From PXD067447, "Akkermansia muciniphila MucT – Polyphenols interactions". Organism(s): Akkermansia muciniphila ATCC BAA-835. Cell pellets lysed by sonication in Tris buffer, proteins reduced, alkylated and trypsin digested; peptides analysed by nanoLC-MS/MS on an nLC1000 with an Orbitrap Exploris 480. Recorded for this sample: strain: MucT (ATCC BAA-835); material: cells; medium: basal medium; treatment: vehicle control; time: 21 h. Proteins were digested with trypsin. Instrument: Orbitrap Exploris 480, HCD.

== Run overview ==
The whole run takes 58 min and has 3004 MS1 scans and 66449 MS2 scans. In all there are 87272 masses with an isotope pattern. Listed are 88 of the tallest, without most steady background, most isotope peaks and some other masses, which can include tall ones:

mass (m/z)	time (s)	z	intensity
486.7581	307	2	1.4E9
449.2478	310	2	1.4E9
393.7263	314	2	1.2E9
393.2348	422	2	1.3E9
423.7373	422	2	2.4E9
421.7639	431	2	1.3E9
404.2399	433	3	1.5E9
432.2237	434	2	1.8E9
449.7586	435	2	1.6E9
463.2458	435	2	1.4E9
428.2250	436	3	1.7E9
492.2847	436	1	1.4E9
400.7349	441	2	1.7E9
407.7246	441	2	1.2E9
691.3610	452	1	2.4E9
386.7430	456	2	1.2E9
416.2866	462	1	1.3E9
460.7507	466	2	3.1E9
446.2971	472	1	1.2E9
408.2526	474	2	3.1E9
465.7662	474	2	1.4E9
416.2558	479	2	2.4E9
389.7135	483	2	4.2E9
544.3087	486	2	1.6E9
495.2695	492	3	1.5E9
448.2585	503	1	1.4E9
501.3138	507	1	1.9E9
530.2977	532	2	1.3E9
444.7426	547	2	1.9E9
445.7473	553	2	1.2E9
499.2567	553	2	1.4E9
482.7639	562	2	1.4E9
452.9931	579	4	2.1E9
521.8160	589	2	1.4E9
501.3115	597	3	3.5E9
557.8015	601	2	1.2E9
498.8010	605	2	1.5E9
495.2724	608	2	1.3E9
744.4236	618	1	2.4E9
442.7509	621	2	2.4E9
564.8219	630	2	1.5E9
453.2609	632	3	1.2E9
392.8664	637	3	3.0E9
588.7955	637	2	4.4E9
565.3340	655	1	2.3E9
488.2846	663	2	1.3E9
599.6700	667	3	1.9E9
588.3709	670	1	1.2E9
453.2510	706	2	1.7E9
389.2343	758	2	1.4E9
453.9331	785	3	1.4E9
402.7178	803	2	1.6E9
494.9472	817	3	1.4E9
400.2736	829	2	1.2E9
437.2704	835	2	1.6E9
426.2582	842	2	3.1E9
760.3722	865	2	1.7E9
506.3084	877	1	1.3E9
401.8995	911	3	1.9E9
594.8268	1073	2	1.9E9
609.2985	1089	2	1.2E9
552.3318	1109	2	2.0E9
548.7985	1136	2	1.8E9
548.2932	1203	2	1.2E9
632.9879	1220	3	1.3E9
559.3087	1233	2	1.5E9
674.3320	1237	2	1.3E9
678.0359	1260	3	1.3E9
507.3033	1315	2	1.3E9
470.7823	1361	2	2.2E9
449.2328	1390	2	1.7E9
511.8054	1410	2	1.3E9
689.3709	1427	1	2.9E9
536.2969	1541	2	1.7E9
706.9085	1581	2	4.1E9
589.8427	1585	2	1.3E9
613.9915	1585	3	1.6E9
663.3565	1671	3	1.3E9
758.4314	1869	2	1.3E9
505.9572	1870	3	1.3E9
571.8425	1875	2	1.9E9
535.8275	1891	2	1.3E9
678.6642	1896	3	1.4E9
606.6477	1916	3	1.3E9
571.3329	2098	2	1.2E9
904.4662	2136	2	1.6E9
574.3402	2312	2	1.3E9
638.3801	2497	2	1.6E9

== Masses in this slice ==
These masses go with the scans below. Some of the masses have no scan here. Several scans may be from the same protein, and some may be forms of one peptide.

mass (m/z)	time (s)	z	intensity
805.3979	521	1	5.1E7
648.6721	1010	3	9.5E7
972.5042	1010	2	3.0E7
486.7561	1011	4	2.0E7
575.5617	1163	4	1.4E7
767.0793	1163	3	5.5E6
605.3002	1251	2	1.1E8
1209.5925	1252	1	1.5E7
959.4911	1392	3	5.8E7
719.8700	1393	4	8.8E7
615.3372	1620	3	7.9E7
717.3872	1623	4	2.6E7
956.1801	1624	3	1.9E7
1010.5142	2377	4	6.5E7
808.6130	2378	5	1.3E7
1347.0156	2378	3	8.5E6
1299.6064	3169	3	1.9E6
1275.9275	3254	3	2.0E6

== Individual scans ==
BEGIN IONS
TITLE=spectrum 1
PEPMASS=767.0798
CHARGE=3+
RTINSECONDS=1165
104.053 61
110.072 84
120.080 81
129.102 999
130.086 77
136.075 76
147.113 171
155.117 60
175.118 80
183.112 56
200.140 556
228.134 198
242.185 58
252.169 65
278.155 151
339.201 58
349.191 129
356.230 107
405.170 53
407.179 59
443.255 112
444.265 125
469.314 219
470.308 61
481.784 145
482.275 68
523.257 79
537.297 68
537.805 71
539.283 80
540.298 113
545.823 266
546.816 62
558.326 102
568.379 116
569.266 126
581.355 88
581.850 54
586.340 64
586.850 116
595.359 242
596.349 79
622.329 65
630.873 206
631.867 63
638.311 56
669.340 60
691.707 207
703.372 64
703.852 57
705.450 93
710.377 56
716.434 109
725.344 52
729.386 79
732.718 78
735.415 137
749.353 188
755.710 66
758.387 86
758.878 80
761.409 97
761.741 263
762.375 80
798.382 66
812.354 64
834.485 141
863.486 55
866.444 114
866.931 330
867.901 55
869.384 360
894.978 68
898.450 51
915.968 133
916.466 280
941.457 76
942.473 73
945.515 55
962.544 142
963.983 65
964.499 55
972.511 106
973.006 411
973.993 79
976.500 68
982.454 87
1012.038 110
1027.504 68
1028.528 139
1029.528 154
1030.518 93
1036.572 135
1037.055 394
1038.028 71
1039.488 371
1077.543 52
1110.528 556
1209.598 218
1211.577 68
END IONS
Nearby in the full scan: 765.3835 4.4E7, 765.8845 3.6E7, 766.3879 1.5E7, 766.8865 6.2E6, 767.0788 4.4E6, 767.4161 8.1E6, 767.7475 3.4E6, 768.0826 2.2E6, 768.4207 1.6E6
Peak annotations: y1+ +K at 147.11; y2+ +M at 278.16; y3+ +A at 349.19; y5+ +GY at 569.27; y7+ +NE at 812.35; y8+ +G at 869.38; y9+ +L at 982.45; y10+ +G at 1039.49; y11+ +A at 1110.53; y12+ +V at 1209.60; y13++ +K at 669.34; y16++ +HEQ at 866.44; y17++ +V at 915.97; y18++ +I at 972.51; y19++ +K at 1036.57; b2+ +NL at 228.13; b3+ +K at 356.23; b4+ +I at 469.31; b5+ +V at 568.38; b6+ +H at 705.45; b7+ +E at 834.49; b8+ +Q at 962.54; b8++ at 481.78; b9++ +K at 545.82; b10++ +V at 595.36; b11++ +A at 630.87; y1-H2O+ at 129.10; y1-NH3+ at 130.09; y18-NH3++ at 963.98; b3-NH3+ at 339.20; b8-NH3+ at 945.52; b10-H2O++ at 586.34; b10-NH3++ at 586.85; a2+ at 200.14; precursor-NH3+++ at 761.41; int(LK) at 242.19; Imm-M at 104.05; Imm-H at 110.07; Imm-Y at 136.08; y17++ iso1 at 916.47
First choice: NLKIVHEQKVAGLGNEGYAMK [99%]
From: beta-N-acetylhexosaminidase (Amuc_1032, B2UQX3)

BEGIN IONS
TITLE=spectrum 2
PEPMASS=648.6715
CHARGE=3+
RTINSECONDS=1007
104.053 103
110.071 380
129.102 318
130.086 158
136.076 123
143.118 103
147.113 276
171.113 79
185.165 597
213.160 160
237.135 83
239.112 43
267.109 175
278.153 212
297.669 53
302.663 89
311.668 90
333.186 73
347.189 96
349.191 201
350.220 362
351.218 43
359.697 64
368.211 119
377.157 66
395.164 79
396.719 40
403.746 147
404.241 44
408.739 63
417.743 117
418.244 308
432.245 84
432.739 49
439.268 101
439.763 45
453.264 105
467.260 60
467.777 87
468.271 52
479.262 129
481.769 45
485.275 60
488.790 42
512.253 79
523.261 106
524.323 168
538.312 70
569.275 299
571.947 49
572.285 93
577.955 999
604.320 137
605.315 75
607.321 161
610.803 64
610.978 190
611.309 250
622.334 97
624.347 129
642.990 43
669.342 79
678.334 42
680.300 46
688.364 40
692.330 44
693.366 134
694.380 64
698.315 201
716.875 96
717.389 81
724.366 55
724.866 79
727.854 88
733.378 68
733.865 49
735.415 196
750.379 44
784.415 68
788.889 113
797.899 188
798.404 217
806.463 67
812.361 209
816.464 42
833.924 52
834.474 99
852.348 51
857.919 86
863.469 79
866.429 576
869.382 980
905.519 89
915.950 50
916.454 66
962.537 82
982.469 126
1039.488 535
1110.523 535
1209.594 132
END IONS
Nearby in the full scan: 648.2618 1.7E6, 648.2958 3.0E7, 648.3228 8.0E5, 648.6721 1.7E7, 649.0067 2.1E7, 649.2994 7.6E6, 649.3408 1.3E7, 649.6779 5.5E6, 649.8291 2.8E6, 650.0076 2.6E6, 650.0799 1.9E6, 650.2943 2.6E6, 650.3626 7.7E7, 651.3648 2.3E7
Compared with scan 1, this peptide measures about 355.22 Da lighter. The peaks in common include that scan's y7+, y8+, y9+, y10+, y11+, y12+, y13++ and y16++. Shifted by that mass, divided by the ion's charge: scan 1's b5+ to 213.16 (b2+ here), b6+ to 350.22 (b3+ here), b7+ to 479.26 (b4+ here), b8+ to 607.32 (b5+ here), b9++ to 368.21 (b6++ here).
Peak annotations: y1+ +K at 147.11; y2+ +M at 278.15; y3+ +A at 349.19; y4+ +Y at 512.25; y5+ +G at 569.28; y6+ +E at 698.32; y7+ +N at 812.36; y8+ +G at 869.38; y9+ +L at 982.47; y10+ +G at 1039.49; y11+ +A at 1110.52; y12+ +V at 1209.59; y13++ +K at 669.34; y14++ +Q at 733.38; y15++ +E at 797.90; y16++ +H at 866.43; y16+++ at 577.96; y17+++ +V at 610.98; b2+ +IV at 213.16; b3+ +H at 350.22; b4+ +E at 479.26; b5+ +Q at 607.32; b6+ +K at 735.42; b6++ at 368.21; b7+ +V at 834.47; b7++ at 417.74; b8+ +A at 905.52; b8++ at 453.26; b9+ +G at 962.54; b9++ at 481.77; b10++ +L at 538.31; b13++ +GNE at 688.36; b14++ +G at 716.88; b15++ +Y at 798.40; b16++ +A at 833.92; y1-H2O+ at 129.10; y1-NH3+ at 130.09; y6-H2O+ at 680.30; y8-NH3+ at 852.35; y14-H2O++ at 724.37; y14-NH3++ at 724.87; y15-H2O++ at 788.89; y16-NH3++ at 857.92; b6-NH3++ at 359.70; b7-H2O+ at 816.46; b7-H2O++ at 408.74; a2+ at 185.17; precursor-NH3+++ at 642.99; int(VA-CO) at 143.12; int(VA) at 171.11; int(VH) at 237.14; int(HE-CO) at 239.11; int(HE) at 267.11; int(EQKV) at 485.28; int(HEQK) at 523.26; Imm-M at 104.05; Imm-H at 110.07; Imm-Y at 136.08; y17+++ iso1 at 611.31
First choice: IVHEQKVAGLGNEGYAMK [99%]
From: beta-N-acetylhexosaminidase (Amuc_1032, B2UQX3)

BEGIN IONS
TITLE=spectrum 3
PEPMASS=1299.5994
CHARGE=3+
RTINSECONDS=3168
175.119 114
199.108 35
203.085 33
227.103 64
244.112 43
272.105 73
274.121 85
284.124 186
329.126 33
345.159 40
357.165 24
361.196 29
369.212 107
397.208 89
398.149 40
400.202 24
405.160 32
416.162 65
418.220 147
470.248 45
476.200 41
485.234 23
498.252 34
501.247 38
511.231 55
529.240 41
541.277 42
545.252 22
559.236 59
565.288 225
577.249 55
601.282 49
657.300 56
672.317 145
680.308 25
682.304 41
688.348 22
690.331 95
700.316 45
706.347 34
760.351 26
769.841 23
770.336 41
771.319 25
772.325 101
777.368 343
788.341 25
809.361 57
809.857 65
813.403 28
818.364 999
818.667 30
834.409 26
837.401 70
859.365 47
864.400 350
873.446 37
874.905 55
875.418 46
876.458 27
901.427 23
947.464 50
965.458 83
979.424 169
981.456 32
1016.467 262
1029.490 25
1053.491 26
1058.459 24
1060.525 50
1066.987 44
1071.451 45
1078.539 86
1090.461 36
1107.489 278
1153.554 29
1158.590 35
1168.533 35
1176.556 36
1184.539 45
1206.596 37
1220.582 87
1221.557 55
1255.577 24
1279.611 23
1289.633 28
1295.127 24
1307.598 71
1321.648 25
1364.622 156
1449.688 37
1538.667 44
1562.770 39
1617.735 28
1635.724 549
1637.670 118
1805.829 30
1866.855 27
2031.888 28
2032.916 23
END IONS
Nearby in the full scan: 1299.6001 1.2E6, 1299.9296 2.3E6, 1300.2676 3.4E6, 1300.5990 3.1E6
Peak annotations: y1+ +R at 175.12; y2+ +W at 361.20; y3+ +G at 418.22; y4+ +F at 565.29; y5+ +D at 680.31; y6+ +P at 777.37; y7+ +S at 864.40; y8+ +D at 979.42; y9+ +Q at 1107.49; y10+ +I at 1220.58; y11+ +S at 1307.60; y12+ +G at 1364.62; y13+ +C[Propionamide] at 1538.67; y13++ at 769.84; y14+ +P at 1635.72; y14++ at 818.36; y15++ +L at 874.91; y16+ +G at 1805.83; y18++ +PE at 1016.47; y19++ +T at 1066.99; b2+ +AM at 203.09; b3+ +A at 274.12; b4+ +M at 405.16; b5+ +A at 476.20; b6+ +T at 577.25; b7+ +L at 690.33; b8+ +F at 837.40; b9+ +Q at 965.46; b10+ +L at 1078.54; b11+ +Q at 1206.60; b13+ +DQ at 1449.69; b14+ +L at 1562.77; y9-NH3+ at 1090.46; y14-H2O++ at 809.36; y14-NH3++ at 809.86; b6-H2O+ at 559.24; b7-H2O+ at 672.32; b10-H2O+ at 1060.53; int(TP) at 199.11; int(PE) at 227.10; int(PC[Propionamide]-CO) at 244.11; int(PC[Propionamide]) at 272.11; int(PEG) at 284.12; int(PC[Propionamide]G) at 329.13; int(PEGL) at 397.21; int(PC[Propionamide]GS) at 416.16; int(QLQD) at 485.23; int(PC[Propionamide]GSI) at 529.24; int(PC[Propionamide]GSIQ) at 657.30; y13++ iso1 at 770.34
First choice: AMAMATLFQLQDQLSDTPEGLPC[Propionamide]GSIQDSPDFGWR [90%]
From: beta-N-acetylhexosaminidase (Amuc_1032, B2UQX3)

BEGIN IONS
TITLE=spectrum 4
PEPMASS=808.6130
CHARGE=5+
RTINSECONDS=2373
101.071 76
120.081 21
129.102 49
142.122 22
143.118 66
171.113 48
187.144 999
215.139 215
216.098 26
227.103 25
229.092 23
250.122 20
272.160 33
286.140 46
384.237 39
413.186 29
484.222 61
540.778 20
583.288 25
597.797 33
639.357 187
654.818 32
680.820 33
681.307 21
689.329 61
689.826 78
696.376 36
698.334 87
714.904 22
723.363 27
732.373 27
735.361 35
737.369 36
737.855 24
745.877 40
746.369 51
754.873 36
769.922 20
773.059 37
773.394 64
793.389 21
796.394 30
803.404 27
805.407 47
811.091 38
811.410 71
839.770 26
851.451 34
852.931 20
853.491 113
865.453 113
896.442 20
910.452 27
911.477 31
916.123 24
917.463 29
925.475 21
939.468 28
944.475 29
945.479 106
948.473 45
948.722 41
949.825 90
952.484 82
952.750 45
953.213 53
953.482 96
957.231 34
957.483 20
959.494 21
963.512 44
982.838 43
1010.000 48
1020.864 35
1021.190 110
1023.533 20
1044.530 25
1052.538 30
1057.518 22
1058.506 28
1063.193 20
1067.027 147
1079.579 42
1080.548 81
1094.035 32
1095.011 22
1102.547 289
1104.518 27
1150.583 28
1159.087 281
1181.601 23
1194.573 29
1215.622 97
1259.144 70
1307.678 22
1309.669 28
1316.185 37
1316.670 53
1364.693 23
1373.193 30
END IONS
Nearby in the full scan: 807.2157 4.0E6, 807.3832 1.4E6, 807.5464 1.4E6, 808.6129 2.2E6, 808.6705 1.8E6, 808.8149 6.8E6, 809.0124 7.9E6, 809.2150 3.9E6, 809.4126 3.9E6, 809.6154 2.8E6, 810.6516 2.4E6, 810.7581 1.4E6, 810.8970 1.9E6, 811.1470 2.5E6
Peak annotations: y2+ +CK at 250.12; y3+ +Y at 413.19; y4+ +A at 484.22; y5+ +V at 583.29; y6+ +L at 696.38; y7+ +D at 811.41; y8+ +Q at 939.47; y9+ +L at 1052.54; y10+ +E at 1181.60; y11+ +K at 1309.67; y13++ +TK at 769.92; y14++ +Y at 851.45; y16++ +GM at 945.48; y17++ +E at 1010.00; y18++ +N at 1067.03; y19++ +A at 1102.55; y19+++ at 735.36; y20++ +L at 1159.09; y20+++ at 773.06; y21++ +L at 1215.62; y22++ +S at 1259.14; y22+++ at 839.77; y23++ +N at 1316.19; y24++ +N at 1373.19; b2+ +TI at 215.14; b3+ +G at 272.16; b9+ at 853.49; b11+ +PE at 1079.58; b16++ at 805.41; b27+++ at 953.48; y1-H2O+ at 129.10; y7-H2O+ at 793.39; y18-NH3++ at 1058.51; y19-NH3++ at 1094.04; y20-NH3++ at 1150.58; y24-NH3++ at 1364.69; b16-H2O++ at 796.39; b17-H2O++ at 852.93; a2+ at 187.14; int(IG-CO) at 143.12; int(IG) at 171.11; int(SQ) at 216.10; int(PE) at 227.10; int(NN) at 229.09; int(GAVR) at 384.24; Imm-Q at 101.07; y20+++ iso1 at 773.39
First choice: TIGAVRPSAPESQNNSLLANEGMYTKKELQDLVAYCK [99%]
From: beta-N-acetylhexosaminidase (Amuc_1032, B2UQX3)

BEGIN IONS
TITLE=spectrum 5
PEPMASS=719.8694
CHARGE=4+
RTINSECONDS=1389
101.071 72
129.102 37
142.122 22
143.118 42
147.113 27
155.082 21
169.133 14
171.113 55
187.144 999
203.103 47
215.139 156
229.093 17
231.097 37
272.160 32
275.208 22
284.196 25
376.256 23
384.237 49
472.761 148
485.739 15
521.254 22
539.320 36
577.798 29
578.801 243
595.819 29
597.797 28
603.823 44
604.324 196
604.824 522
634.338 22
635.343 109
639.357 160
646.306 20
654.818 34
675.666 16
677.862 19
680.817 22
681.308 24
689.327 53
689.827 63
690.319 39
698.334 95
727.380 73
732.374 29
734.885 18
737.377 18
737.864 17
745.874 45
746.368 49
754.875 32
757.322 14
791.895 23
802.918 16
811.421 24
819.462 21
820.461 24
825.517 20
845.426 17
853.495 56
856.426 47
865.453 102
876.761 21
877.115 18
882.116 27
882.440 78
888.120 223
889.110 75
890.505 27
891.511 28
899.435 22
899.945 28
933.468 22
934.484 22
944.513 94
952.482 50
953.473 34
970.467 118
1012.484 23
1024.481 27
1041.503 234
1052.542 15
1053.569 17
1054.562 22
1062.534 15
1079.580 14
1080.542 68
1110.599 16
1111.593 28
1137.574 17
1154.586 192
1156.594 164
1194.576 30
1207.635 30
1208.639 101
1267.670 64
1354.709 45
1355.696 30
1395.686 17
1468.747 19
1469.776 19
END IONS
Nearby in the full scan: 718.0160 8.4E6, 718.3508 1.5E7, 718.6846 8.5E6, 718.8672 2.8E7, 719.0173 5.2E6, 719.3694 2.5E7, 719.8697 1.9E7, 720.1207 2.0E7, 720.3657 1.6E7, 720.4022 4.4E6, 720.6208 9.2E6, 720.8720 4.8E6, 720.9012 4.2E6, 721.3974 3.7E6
Compared with scan 4, the neutral mass is about 1162.58 Da lighter. The peaks in common include scan 4's b2+, b3+, b9+ and b11+. Shifted by that mass, divided by the ion's charge: that scan's y18++ to 485.74 (y8++ here), y19++ to 521.25 (y9++ here), y20++ to 577.80 (y10++ here), y21++ to 634.34 (y11++ here), y22++ to 677.86 (y12++ here).
Peak annotations: y1+ +K at 147.11; y2+ +K at 275.21; y3+ +T at 376.26; y4+ +Y at 539.32; y6+ +GM at 727.38; y7+ +E at 856.43; y8+ +N at 970.47; y8++ at 485.74; y9+ +A at 1041.50; y9++ at 521.25; y10+ +L at 1154.59; y10++ at 577.80; y11+ +L at 1267.67; y11++ at 634.34; y12+ +S at 1354.71; y12++ at 677.86; y13+ +N at 1468.75; y13++ at 734.89; y14++ +N at 791.90; y16++ +SQ at 899.44; y18++ +PE at 1012.48; y23+++ at 845.43; y25+++ +GA at 888.12; b2+ +TI at 215.14; b3+ +G at 272.16; b9+ at 853.50; b11+ +PE at 1079.58; y1-H2O+ at 129.10; y9-NH3+ at 1024.48; y10-NH3+ at 1137.57; a2+ at 187.14; int(IG-CO) at 143.12; int(IG) at 171.11; int(NN) at 229.09; int(GAVR) at 384.24; Imm-Q at 101.07
First choice: TIGAVRPSAPESQNNSLLANEGMYTKK [99%]
From: beta-N-acetylhexosaminidase (Amuc_1032, B2UQX3)

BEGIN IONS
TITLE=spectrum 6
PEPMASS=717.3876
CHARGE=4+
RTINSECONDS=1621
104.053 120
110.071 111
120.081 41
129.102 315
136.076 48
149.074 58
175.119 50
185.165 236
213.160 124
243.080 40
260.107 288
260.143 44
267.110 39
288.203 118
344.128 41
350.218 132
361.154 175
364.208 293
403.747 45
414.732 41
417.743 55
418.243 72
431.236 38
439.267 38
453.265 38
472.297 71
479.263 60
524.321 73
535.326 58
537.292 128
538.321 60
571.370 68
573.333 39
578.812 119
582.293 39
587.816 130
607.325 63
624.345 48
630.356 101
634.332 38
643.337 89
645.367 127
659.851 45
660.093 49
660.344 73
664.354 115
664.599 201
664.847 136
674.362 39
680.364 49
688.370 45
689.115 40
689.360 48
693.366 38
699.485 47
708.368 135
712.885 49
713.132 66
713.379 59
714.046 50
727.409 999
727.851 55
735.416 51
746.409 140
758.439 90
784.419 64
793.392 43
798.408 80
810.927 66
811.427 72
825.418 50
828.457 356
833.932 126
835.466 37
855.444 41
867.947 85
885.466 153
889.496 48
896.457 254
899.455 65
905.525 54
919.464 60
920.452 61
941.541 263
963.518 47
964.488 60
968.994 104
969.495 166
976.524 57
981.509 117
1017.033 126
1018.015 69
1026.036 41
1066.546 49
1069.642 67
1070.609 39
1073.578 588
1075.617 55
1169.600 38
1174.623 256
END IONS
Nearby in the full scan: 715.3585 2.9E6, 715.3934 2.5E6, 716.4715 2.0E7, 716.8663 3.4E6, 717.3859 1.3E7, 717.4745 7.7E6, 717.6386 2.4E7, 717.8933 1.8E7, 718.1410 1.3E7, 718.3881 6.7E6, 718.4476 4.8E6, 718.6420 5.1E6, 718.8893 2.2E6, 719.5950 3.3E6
Relative to scan 2, this peptide measures about 922.53 Da heavier. Shared peaks include scan 2's b6+, b7++, b8+, b8++, b10++, b13++, b15++ and b16++. Shifted by that mass, divided by the ion's charge: scan 2's y1+ to 1069.64 (y10+ here), y16+++ to 885.47 (y25+++ here).
Peak annotations: y1+ +R at 175.12; y2+ +L at 288.20; y5+ +GVE at 573.33; y6+ +G at 630.36; y7+ +P at 727.41; y7++ at 364.21; y8+ +T at 828.46; y8++ at 414.73; y9+ +L at 941.54; y10+ +K at 1069.64; y10++ at 535.33; y14++ at 746.41; y15++ +E at 810.93; y16++ +N at 867.95; y17++ +G at 896.46; y19++ +GL at 981.51; y20++ +A at 1017.03; y21++ +V at 1066.55; y25+++ at 885.47; y25++++ at 664.35; y26++++ +V at 689.12; b2+ +IV at 213.16; b3+ +H at 350.22; b4+ +E at 479.26; b5+ +Q at 607.33; b6+ +K at 735.42; b7++ +V at 417.74; b8+ +A at 905.53; b8++ at 453.27; b10+ +GL at 1075.62; b10++ at 538.32; b13++ +GNE at 688.37; b15++ +GY at 798.41; b16++ +A at 833.93; b17++ +M at 899.46; b19+++ +KL at 680.36; b20+++ +T at 714.05; b23+++ +PGG at 784.42; y8-NH3+ at 811.43; b14-NH3++ at 708.37; b16-NH3++ at 825.42; a2+ at 185.17; precursor-H2O++++ at 712.89; precursor-NH3++++ at 713.13; int(MK) at 260.14; int(HE) at 267.11; Imm-M at 104.05; Imm-H at 110.07; Imm-Y at 136.08; y25++++ iso1 at 664.60; y25++++ iso2 at 664.85; y26++++ iso1 at 689.36; precursor-NH3++++ iso1 at 713.38
First choice: IVHEQKVAGLGNEGYAMKLTPGGVELR [99%]
From: beta-N-acetylhexosaminidase (Amuc_1032, B2UQX3)

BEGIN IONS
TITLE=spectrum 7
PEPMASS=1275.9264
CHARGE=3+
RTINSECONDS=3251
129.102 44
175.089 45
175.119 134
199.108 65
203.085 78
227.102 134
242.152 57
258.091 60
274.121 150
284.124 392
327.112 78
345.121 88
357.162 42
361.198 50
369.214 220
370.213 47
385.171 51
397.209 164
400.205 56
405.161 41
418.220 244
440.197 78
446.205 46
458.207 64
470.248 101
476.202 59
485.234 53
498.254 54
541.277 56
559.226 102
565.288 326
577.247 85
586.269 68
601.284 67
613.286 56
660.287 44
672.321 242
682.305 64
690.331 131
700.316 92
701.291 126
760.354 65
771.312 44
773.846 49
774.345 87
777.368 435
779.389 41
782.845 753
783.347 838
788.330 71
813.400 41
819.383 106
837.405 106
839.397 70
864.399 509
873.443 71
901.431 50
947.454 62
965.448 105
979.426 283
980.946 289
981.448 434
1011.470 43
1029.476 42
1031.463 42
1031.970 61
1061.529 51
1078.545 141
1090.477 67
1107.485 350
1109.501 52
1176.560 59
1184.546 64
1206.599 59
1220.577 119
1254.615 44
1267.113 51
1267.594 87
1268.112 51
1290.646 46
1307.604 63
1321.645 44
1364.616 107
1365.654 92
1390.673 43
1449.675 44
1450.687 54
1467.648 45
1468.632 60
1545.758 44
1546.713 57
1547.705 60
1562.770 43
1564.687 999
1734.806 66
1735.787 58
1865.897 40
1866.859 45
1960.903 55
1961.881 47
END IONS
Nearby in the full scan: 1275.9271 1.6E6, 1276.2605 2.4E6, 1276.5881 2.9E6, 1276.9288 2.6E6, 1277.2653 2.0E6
Compared with scan 3, the neutral mass is about 71.02 Da lighter. Recurring here: scan 3's y4+, y6+, y7+, y8+, y9+, y10+, y11+ and y12+. Moved by the same mass, divided by the ion's charge: that scan's y13+ to 1467.65, y14+ to 1564.69, y14++ to 782.85, y15++ to 839.40, y16+ to 1734.81.
Peak annotations: y1+ +R at 175.12; y2+ +W at 361.20; y3+ +G at 418.22; y4+ +F at 565.29; y6+ +PD at 777.37; y7+ +S at 864.40; y8+ +D at 979.43; y9+ +Q at 1107.49; y10+ +I at 1220.58; y11+ +S at 1307.60; y12+ +G at 1364.62; y13+ +C at 1467.65; y14+ +P at 1564.69; y14++ at 782.85; y15++ +L at 839.40; y16+ +G at 1734.81; y18+ +PE at 1960.90; y18++ at 980.95; y19++ +T at 1031.46; b2+ +AM at 203.09; b3+ +A at 274.12; b4+ +M at 405.16; b5+ +A at 476.20; b6+ +T at 577.25; b7+ +L at 690.33; b8+ +F at 837.41; b9+ +Q at 965.45; b10+ +L at 1078.55; b11+ +Q at 1206.60; b12+ +D at 1321.65; b13+ +Q at 1449.68; b14+ +L at 1562.77; b17+ +SDT at 1865.90; y14-H2O++ at 773.85; b7-H2O+ at 672.32; b8-H2O+ at 819.38; b9-H2O+ at 947.45; b10-NH3+ at 1061.53; b14-NH3+ at 1545.76; a2+ at 175.09; int(TP) at 199.11; int(PE) at 227.10; int(QL) at 242.15; int(PCG) at 258.09; int(PEG) at 284.12; int(PCGS) at 345.12; int(TPEG) at 385.17; int(PEGL) at 397.21; int(PCGSI) at 458.21; int(QLQD) at 485.23; int(PCGSIQ) at 586.27; y14-H2O++ iso1 at 774.35; y14++ iso1 at 783.35; y18++ iso1 at 981.45; y19++ iso1 at 1031.97; b13+ iso1 at 1450.69
First choice: AMAMATLFQLQDQLSDTPEGLPCGSIQDSPDFGWR [99%]
From: beta-N-acetylhexosaminidase (Amuc_1032, B2UQX3)

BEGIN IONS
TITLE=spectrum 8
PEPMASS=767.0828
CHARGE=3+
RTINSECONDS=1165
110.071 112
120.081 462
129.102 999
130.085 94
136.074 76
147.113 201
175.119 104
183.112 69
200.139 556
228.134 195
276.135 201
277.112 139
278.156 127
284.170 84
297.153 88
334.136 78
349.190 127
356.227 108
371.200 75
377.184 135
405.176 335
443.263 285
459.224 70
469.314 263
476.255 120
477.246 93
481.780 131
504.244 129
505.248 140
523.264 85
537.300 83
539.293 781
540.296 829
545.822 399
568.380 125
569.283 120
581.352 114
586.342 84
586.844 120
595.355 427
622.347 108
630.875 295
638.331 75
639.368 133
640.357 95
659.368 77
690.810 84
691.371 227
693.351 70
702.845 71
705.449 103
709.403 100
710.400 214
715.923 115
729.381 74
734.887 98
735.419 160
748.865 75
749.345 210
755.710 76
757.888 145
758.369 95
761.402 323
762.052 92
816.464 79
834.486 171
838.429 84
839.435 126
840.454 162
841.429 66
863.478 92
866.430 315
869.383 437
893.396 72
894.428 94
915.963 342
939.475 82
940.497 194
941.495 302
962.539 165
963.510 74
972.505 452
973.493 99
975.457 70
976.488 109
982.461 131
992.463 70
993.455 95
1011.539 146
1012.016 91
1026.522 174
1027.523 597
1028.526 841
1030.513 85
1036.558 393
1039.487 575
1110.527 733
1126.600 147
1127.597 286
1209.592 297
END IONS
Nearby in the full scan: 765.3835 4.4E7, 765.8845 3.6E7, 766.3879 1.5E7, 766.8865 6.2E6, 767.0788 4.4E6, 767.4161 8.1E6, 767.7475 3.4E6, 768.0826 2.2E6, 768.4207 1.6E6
Same precursor as scan 1 and at about the same time. Shared peaks include scan 1's y9+, y10+, y11+, y12+, y16++, y17++, y18++ and y19++.
Peak annotations: y1+ +K at 147.11; y2+ +M at 278.16; y3+ +A at 349.19; y5+ +GY at 569.28; y8+ +GNE at 869.38; y9+ +L at 982.46; y10+ +G at 1039.49; y11+ +A at 1110.53; y12+ +V at 1209.59; y16++ at 866.43; y17++ +V at 915.96; y18++ +I at 972.51; y19++ +K at 1036.56; y19+++ at 691.37; b2+ +NL at 228.13; b3+ +K at 356.23; b4+ +I at 469.31; b5+ +V at 568.38; b6+ +H at 705.45; b7+ +E at 834.49; b8+ +Q at 962.54; b8++ at 481.78; b9++ +K at 545.82; b10++ +V at 595.36; b11++ +A at 630.88; b13++ +GL at 715.92; b19++ at 1011.54; y1-H2O+ at 129.10; y1-NH3+ at 130.09; y18-H2O++ at 963.51; b7-H2O+ at 816.46; b9-NH3++ at 537.30; b10-H2O++ at 586.34; b10-NH3++ at 586.84; a2+ at 200.14; precursor-NH3+++ at 761.40; int(HEQK) at 523.26; Imm-H at 110.07; Imm-Y at 136.07
First choice: NLKIVHEQKVAGLGNEGYAMK [99%]
From: beta-N-acetylhexosaminidase (Amuc_1032, B2UQX3)

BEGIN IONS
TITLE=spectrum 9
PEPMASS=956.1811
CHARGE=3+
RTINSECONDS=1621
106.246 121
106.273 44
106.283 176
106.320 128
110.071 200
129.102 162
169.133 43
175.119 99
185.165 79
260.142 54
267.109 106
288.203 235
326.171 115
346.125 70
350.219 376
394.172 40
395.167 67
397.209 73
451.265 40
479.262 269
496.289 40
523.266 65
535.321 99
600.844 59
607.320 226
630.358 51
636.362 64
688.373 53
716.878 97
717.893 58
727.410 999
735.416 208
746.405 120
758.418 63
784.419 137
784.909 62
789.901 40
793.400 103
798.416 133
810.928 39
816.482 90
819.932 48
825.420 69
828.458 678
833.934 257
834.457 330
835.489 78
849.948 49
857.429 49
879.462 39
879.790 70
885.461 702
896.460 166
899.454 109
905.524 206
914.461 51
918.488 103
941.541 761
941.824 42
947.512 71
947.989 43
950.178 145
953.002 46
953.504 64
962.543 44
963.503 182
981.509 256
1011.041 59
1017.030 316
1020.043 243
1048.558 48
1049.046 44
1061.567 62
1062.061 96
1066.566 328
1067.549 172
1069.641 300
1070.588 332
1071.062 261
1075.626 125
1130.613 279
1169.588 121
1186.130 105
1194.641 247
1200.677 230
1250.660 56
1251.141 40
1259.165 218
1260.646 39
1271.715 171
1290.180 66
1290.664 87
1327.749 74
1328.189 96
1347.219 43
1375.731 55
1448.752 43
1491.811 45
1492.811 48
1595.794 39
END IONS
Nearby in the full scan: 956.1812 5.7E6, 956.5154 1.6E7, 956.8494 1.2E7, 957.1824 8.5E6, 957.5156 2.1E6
Same neutral mass as scan 6, at another charge and at about the same time. Shared peaks include scan 6's y10++, y14++, y15++, y17++, y19++, y20++, y21++ and y25+++.
Peak annotations: y1+ +R at 175.12; y2+ +L at 288.20; y6+ at 630.36; y7+ +P at 727.41; y8+ +T at 828.46; y9+ +L at 941.54; y10+ +K at 1069.64; y10++ at 535.32; y11+ +M at 1200.68; y11++ at 600.84; y12+ +A at 1271.72; y12++ at 636.36; y13++ +Y at 717.89; y14+ +G at 1491.81; y14++ at 746.41; y15++ +E at 810.93; y17++ +GN at 896.46; y18++ +L at 953.00; y19++ +G at 981.51; y20++ +A at 1017.03; y21++ +V at 1066.57; y22++ +K at 1130.61; y23++ +Q at 1194.64; y24++ +E at 1259.17; y25+++ +H at 885.46; y26+++ +V at 918.49; b3+ +IVH at 350.22; b4+ +E at 479.26; b5+ +Q at 607.32; b6+ +K at 735.42; b8+ +VA at 905.52; b9+ +G at 962.54; b10+ +L at 1075.63; b13+ +GNE at 1375.73; b13++ at 688.37; b14++ +G at 716.88; b15++ +Y at 798.42; b16++ +A at 833.93; b17++ +M at 899.45; b18++ +K at 963.50; b19++ +L at 1020.04; b25++ at 1290.18; y23-NH3++ at 1186.13; y24-NH3++ at 1250.66; b7-H2O+ at 816.48; b15-NH3++ at 789.90; b16-NH3++ at 825.42; b19-H2O++ at 1011.04; b20-H2O++ at 1061.57; b20-NH3++ at 1062.06; a2+ at 185.17; a4+ at 451.27; precursor-H2O+++ at 950.18; int(MK) at 260.14; int(HE) at 267.11; int(HEQ) at 395.17; int(HEQK) at 523.27; Imm-H at 110.07; y18++ iso1 at 953.50; y14+ iso1 at 1492.81
First choice: IVHEQKVAGLGNEGYAMKLTPGGVELR [99%]
From: beta-N-acetylhexosaminidase (Amuc_1032, B2UQX3)

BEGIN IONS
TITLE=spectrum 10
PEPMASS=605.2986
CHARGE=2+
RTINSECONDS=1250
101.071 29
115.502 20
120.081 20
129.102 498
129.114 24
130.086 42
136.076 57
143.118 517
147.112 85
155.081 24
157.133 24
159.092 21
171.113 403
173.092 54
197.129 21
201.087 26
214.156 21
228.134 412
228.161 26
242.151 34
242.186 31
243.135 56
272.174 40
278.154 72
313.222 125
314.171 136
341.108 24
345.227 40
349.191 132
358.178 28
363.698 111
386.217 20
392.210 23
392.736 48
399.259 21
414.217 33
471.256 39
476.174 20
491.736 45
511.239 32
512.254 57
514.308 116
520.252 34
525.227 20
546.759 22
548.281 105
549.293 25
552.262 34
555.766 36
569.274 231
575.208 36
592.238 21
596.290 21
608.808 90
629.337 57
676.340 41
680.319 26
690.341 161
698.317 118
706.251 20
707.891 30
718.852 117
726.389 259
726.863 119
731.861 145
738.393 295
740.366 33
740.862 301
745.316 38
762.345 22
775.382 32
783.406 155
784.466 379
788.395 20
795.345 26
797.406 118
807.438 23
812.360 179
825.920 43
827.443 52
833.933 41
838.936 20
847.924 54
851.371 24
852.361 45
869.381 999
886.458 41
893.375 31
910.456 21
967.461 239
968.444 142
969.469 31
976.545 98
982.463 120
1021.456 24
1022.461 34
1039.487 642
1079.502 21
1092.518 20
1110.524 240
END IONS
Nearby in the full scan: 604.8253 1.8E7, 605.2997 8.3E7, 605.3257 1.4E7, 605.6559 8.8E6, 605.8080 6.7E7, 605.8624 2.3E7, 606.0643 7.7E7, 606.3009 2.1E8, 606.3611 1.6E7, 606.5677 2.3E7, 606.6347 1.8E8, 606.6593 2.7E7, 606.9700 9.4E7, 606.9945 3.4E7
Relative to scan 2, the neutral mass is about 734.41 Da lighter. The peaks in common include scan 2's y4+, y5+, y6+, y7+, y8+, y9+, y10+ and y11+. Shifted by that mass: that scan's b8+ to 171.11 (b2+ here), b9+ to 228.13 (b3+ here).
Peak annotations: y1+ +K at 147.11; y2+ +M at 278.15; y3+ +A at 349.19; y4+ +Y at 512.25; y5+ +G at 569.27; y6+ +E at 698.32; y7+ +N at 812.36; y8+ +G at 869.38; y9+ +L at 982.46; y9++ at 491.74; y10+ +G at 1039.49; y10++ at 520.25; y11+ +A at 1110.52; y11++ at 555.77; b2+ +VA at 171.11; b3+ +G at 228.13; y1-H2O+ at 129.10; y1-NH3+ at 130.09; y8-H2O+ at 851.37; y8-NH3+ at 852.36; y10-NH3+ at 1022.46; y10-H2O++ at 511.24; y11-H2O+ at 1092.52; y11-H2O++ at 546.76; a2+ at 143.12; precursor-H2O++ at 596.29; int(AGL) at 242.15; Imm-Y at 136.08
First choice: VAGLGNEGYAMK [99%]
From: beta-N-acetylhexosaminidase (Amuc_1032, B2UQX3)
Probably co-isolated: SRNPEAYRELYTITPDKNPR [z=4] - y2+ at 272.17; y3+ at 386.22; y4+ at 514.31; y5+ at 629.34; y6+ at 726.39

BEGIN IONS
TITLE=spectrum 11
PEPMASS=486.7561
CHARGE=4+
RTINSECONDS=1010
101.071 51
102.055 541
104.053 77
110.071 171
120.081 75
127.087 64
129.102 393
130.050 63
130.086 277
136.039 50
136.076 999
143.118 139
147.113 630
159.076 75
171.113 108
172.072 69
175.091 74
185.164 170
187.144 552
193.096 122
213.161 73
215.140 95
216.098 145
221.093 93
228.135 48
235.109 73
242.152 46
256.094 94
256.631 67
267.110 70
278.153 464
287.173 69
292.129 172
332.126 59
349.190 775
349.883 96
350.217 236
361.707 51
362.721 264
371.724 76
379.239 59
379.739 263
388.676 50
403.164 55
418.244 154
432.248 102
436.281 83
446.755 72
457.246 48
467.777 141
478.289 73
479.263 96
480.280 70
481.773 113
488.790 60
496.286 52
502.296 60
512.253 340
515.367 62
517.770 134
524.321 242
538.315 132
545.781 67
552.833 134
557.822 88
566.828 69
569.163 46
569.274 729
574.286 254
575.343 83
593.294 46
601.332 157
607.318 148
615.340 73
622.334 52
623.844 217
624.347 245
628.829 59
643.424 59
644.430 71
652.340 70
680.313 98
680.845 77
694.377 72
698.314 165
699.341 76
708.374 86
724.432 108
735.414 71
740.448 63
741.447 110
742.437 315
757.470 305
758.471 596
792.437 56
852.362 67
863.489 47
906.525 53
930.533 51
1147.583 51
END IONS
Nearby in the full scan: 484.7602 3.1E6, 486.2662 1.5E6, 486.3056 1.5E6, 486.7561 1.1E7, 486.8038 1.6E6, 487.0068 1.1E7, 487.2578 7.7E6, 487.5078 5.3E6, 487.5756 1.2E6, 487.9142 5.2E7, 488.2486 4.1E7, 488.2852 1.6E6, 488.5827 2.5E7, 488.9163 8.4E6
The same neutral mass as scan 2, at another charge and at about the same time. The peaks in common include that scan's b9++, b10++, y1+, y2+, y3+, y4+, y5+ and y6+.
Peak annotations: y1+ +K at 147.11; y2+ +M at 278.15; y3+ +A at 349.19; y4+ +Y at 512.25; y4++ at 256.63; y5+ +G at 569.27; y6+ +E at 698.31; b2+ +IV at 213.16; b3+ +H at 350.22; b4+ +E at 479.26; b5+ +Q at 607.32; b6+ +K at 735.41; b9++ +VAG at 481.77; b10++ +L at 538.32; b11++ +G at 566.83; b12++ +N at 623.84; y1-H2O+ at 129.10; y1-NH3+ at 130.09; y6-H2O+ at 680.31; y8-NH3+ at 852.36; b11-H2O++ at 557.82; b12-NH3++ at 615.34; b14-NH3++ at 708.37; a2+ at 185.16; int(VA-CO) at 143.12; int(VA) at 171.11; int(GN) at 172.07; int(GY-CO) at 193.10; int(GY) at 221.09; int(VAG) at 228.14; int(YA) at 235.11; int(AGL) at 242.15; int(HE) at 267.11; int(GYA) at 292.13; Imm-Q at 101.07; Imm-E at 102.06; Imm-M at 104.05; Imm-H at 110.07; Imm-Y at 136.08; b12++ iso1 at 624.35
First choice: IVHEQKVAGLGNEGYAMK [99%]
From: beta-N-acetylhexosaminidase (Amuc_1032, B2UQX3)

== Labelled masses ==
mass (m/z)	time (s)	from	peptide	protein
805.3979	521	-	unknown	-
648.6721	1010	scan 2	IVHEQKVAGLGNEGYAMK	beta-N-acetylhexosaminidase (B2UQX3)
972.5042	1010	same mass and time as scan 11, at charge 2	IVHEQKVAGLGNEGYAMK	beta-N-acetylhexosaminidase (B2UQX3)
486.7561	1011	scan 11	IVHEQKVAGLGNEGYAMK	beta-N-acetylhexosaminidase (B2UQX3)
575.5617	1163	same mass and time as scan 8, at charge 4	NLKIVHEQKVAGLGNEGYAMK	beta-N-acetylhexosaminidase (B2UQX3)
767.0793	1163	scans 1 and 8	NLKIVHEQKVAGLGNEGYAMK	beta-N-acetylhexosaminidase (B2UQX3)
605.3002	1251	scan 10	VAGLGNEGYAMK	beta-N-acetylhexosaminidase (B2UQX3)
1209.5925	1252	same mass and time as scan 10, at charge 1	VAGLGNEGYAMK	beta-N-acetylhexosaminidase (B2UQX3)
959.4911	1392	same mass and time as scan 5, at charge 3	TIGAVRPSAPESQNNSLLANEGMYTKK	beta-N-acetylhexosaminidase (B2UQX3)
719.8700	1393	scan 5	TIGAVRPSAPESQNNSLLANEGMYTKK	beta-N-acetylhexosaminidase (B2UQX3)
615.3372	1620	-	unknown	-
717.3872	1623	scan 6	IVHEQKVAGLGNEGYAMKLTPGGVELR	beta-N-acetylhexosaminidase (B2UQX3)
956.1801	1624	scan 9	IVHEQKVAGLGNEGYAMKLTPGGVELR	beta-N-acetylhexosaminidase (B2UQX3)
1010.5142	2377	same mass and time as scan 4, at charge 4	TIGAVRPSAPESQNNSLLANEGMYTKKELQDLVAYCK	beta-N-acetylhexosaminidase (B2UQX3)
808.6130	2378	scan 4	TIGAVRPSAPESQNNSLLANEGMYTKKELQDLVAYCK	beta-N-acetylhexosaminidase (B2UQX3)
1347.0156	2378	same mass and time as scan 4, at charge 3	TIGAVRPSAPESQNNSLLANEGMYTKKELQDLVAYCK	beta-N-acetylhexosaminidase (B2UQX3)
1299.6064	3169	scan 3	AMAMATLFQLQDQLSDTPEGLPC[Propionamide]GSIQDSPDFGWR	beta-N-acetylhexosaminidase (B2UQX3)
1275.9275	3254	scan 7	AMAMATLFQLQDQLSDTPEGLPCGSIQDSPDFGWR	beta-N-acetylhexosaminidase (B2UQX3)

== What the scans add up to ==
- Scans 1, 2, 3, 4, 5, 6, 7, 8, 9, 10 and 11: 7 peptides of beta-N-acetylhexosaminidase (Amuc_1032, B2UQX3). These scans cover residues 40-69, 77-111 and 164-200 of its 518 residues.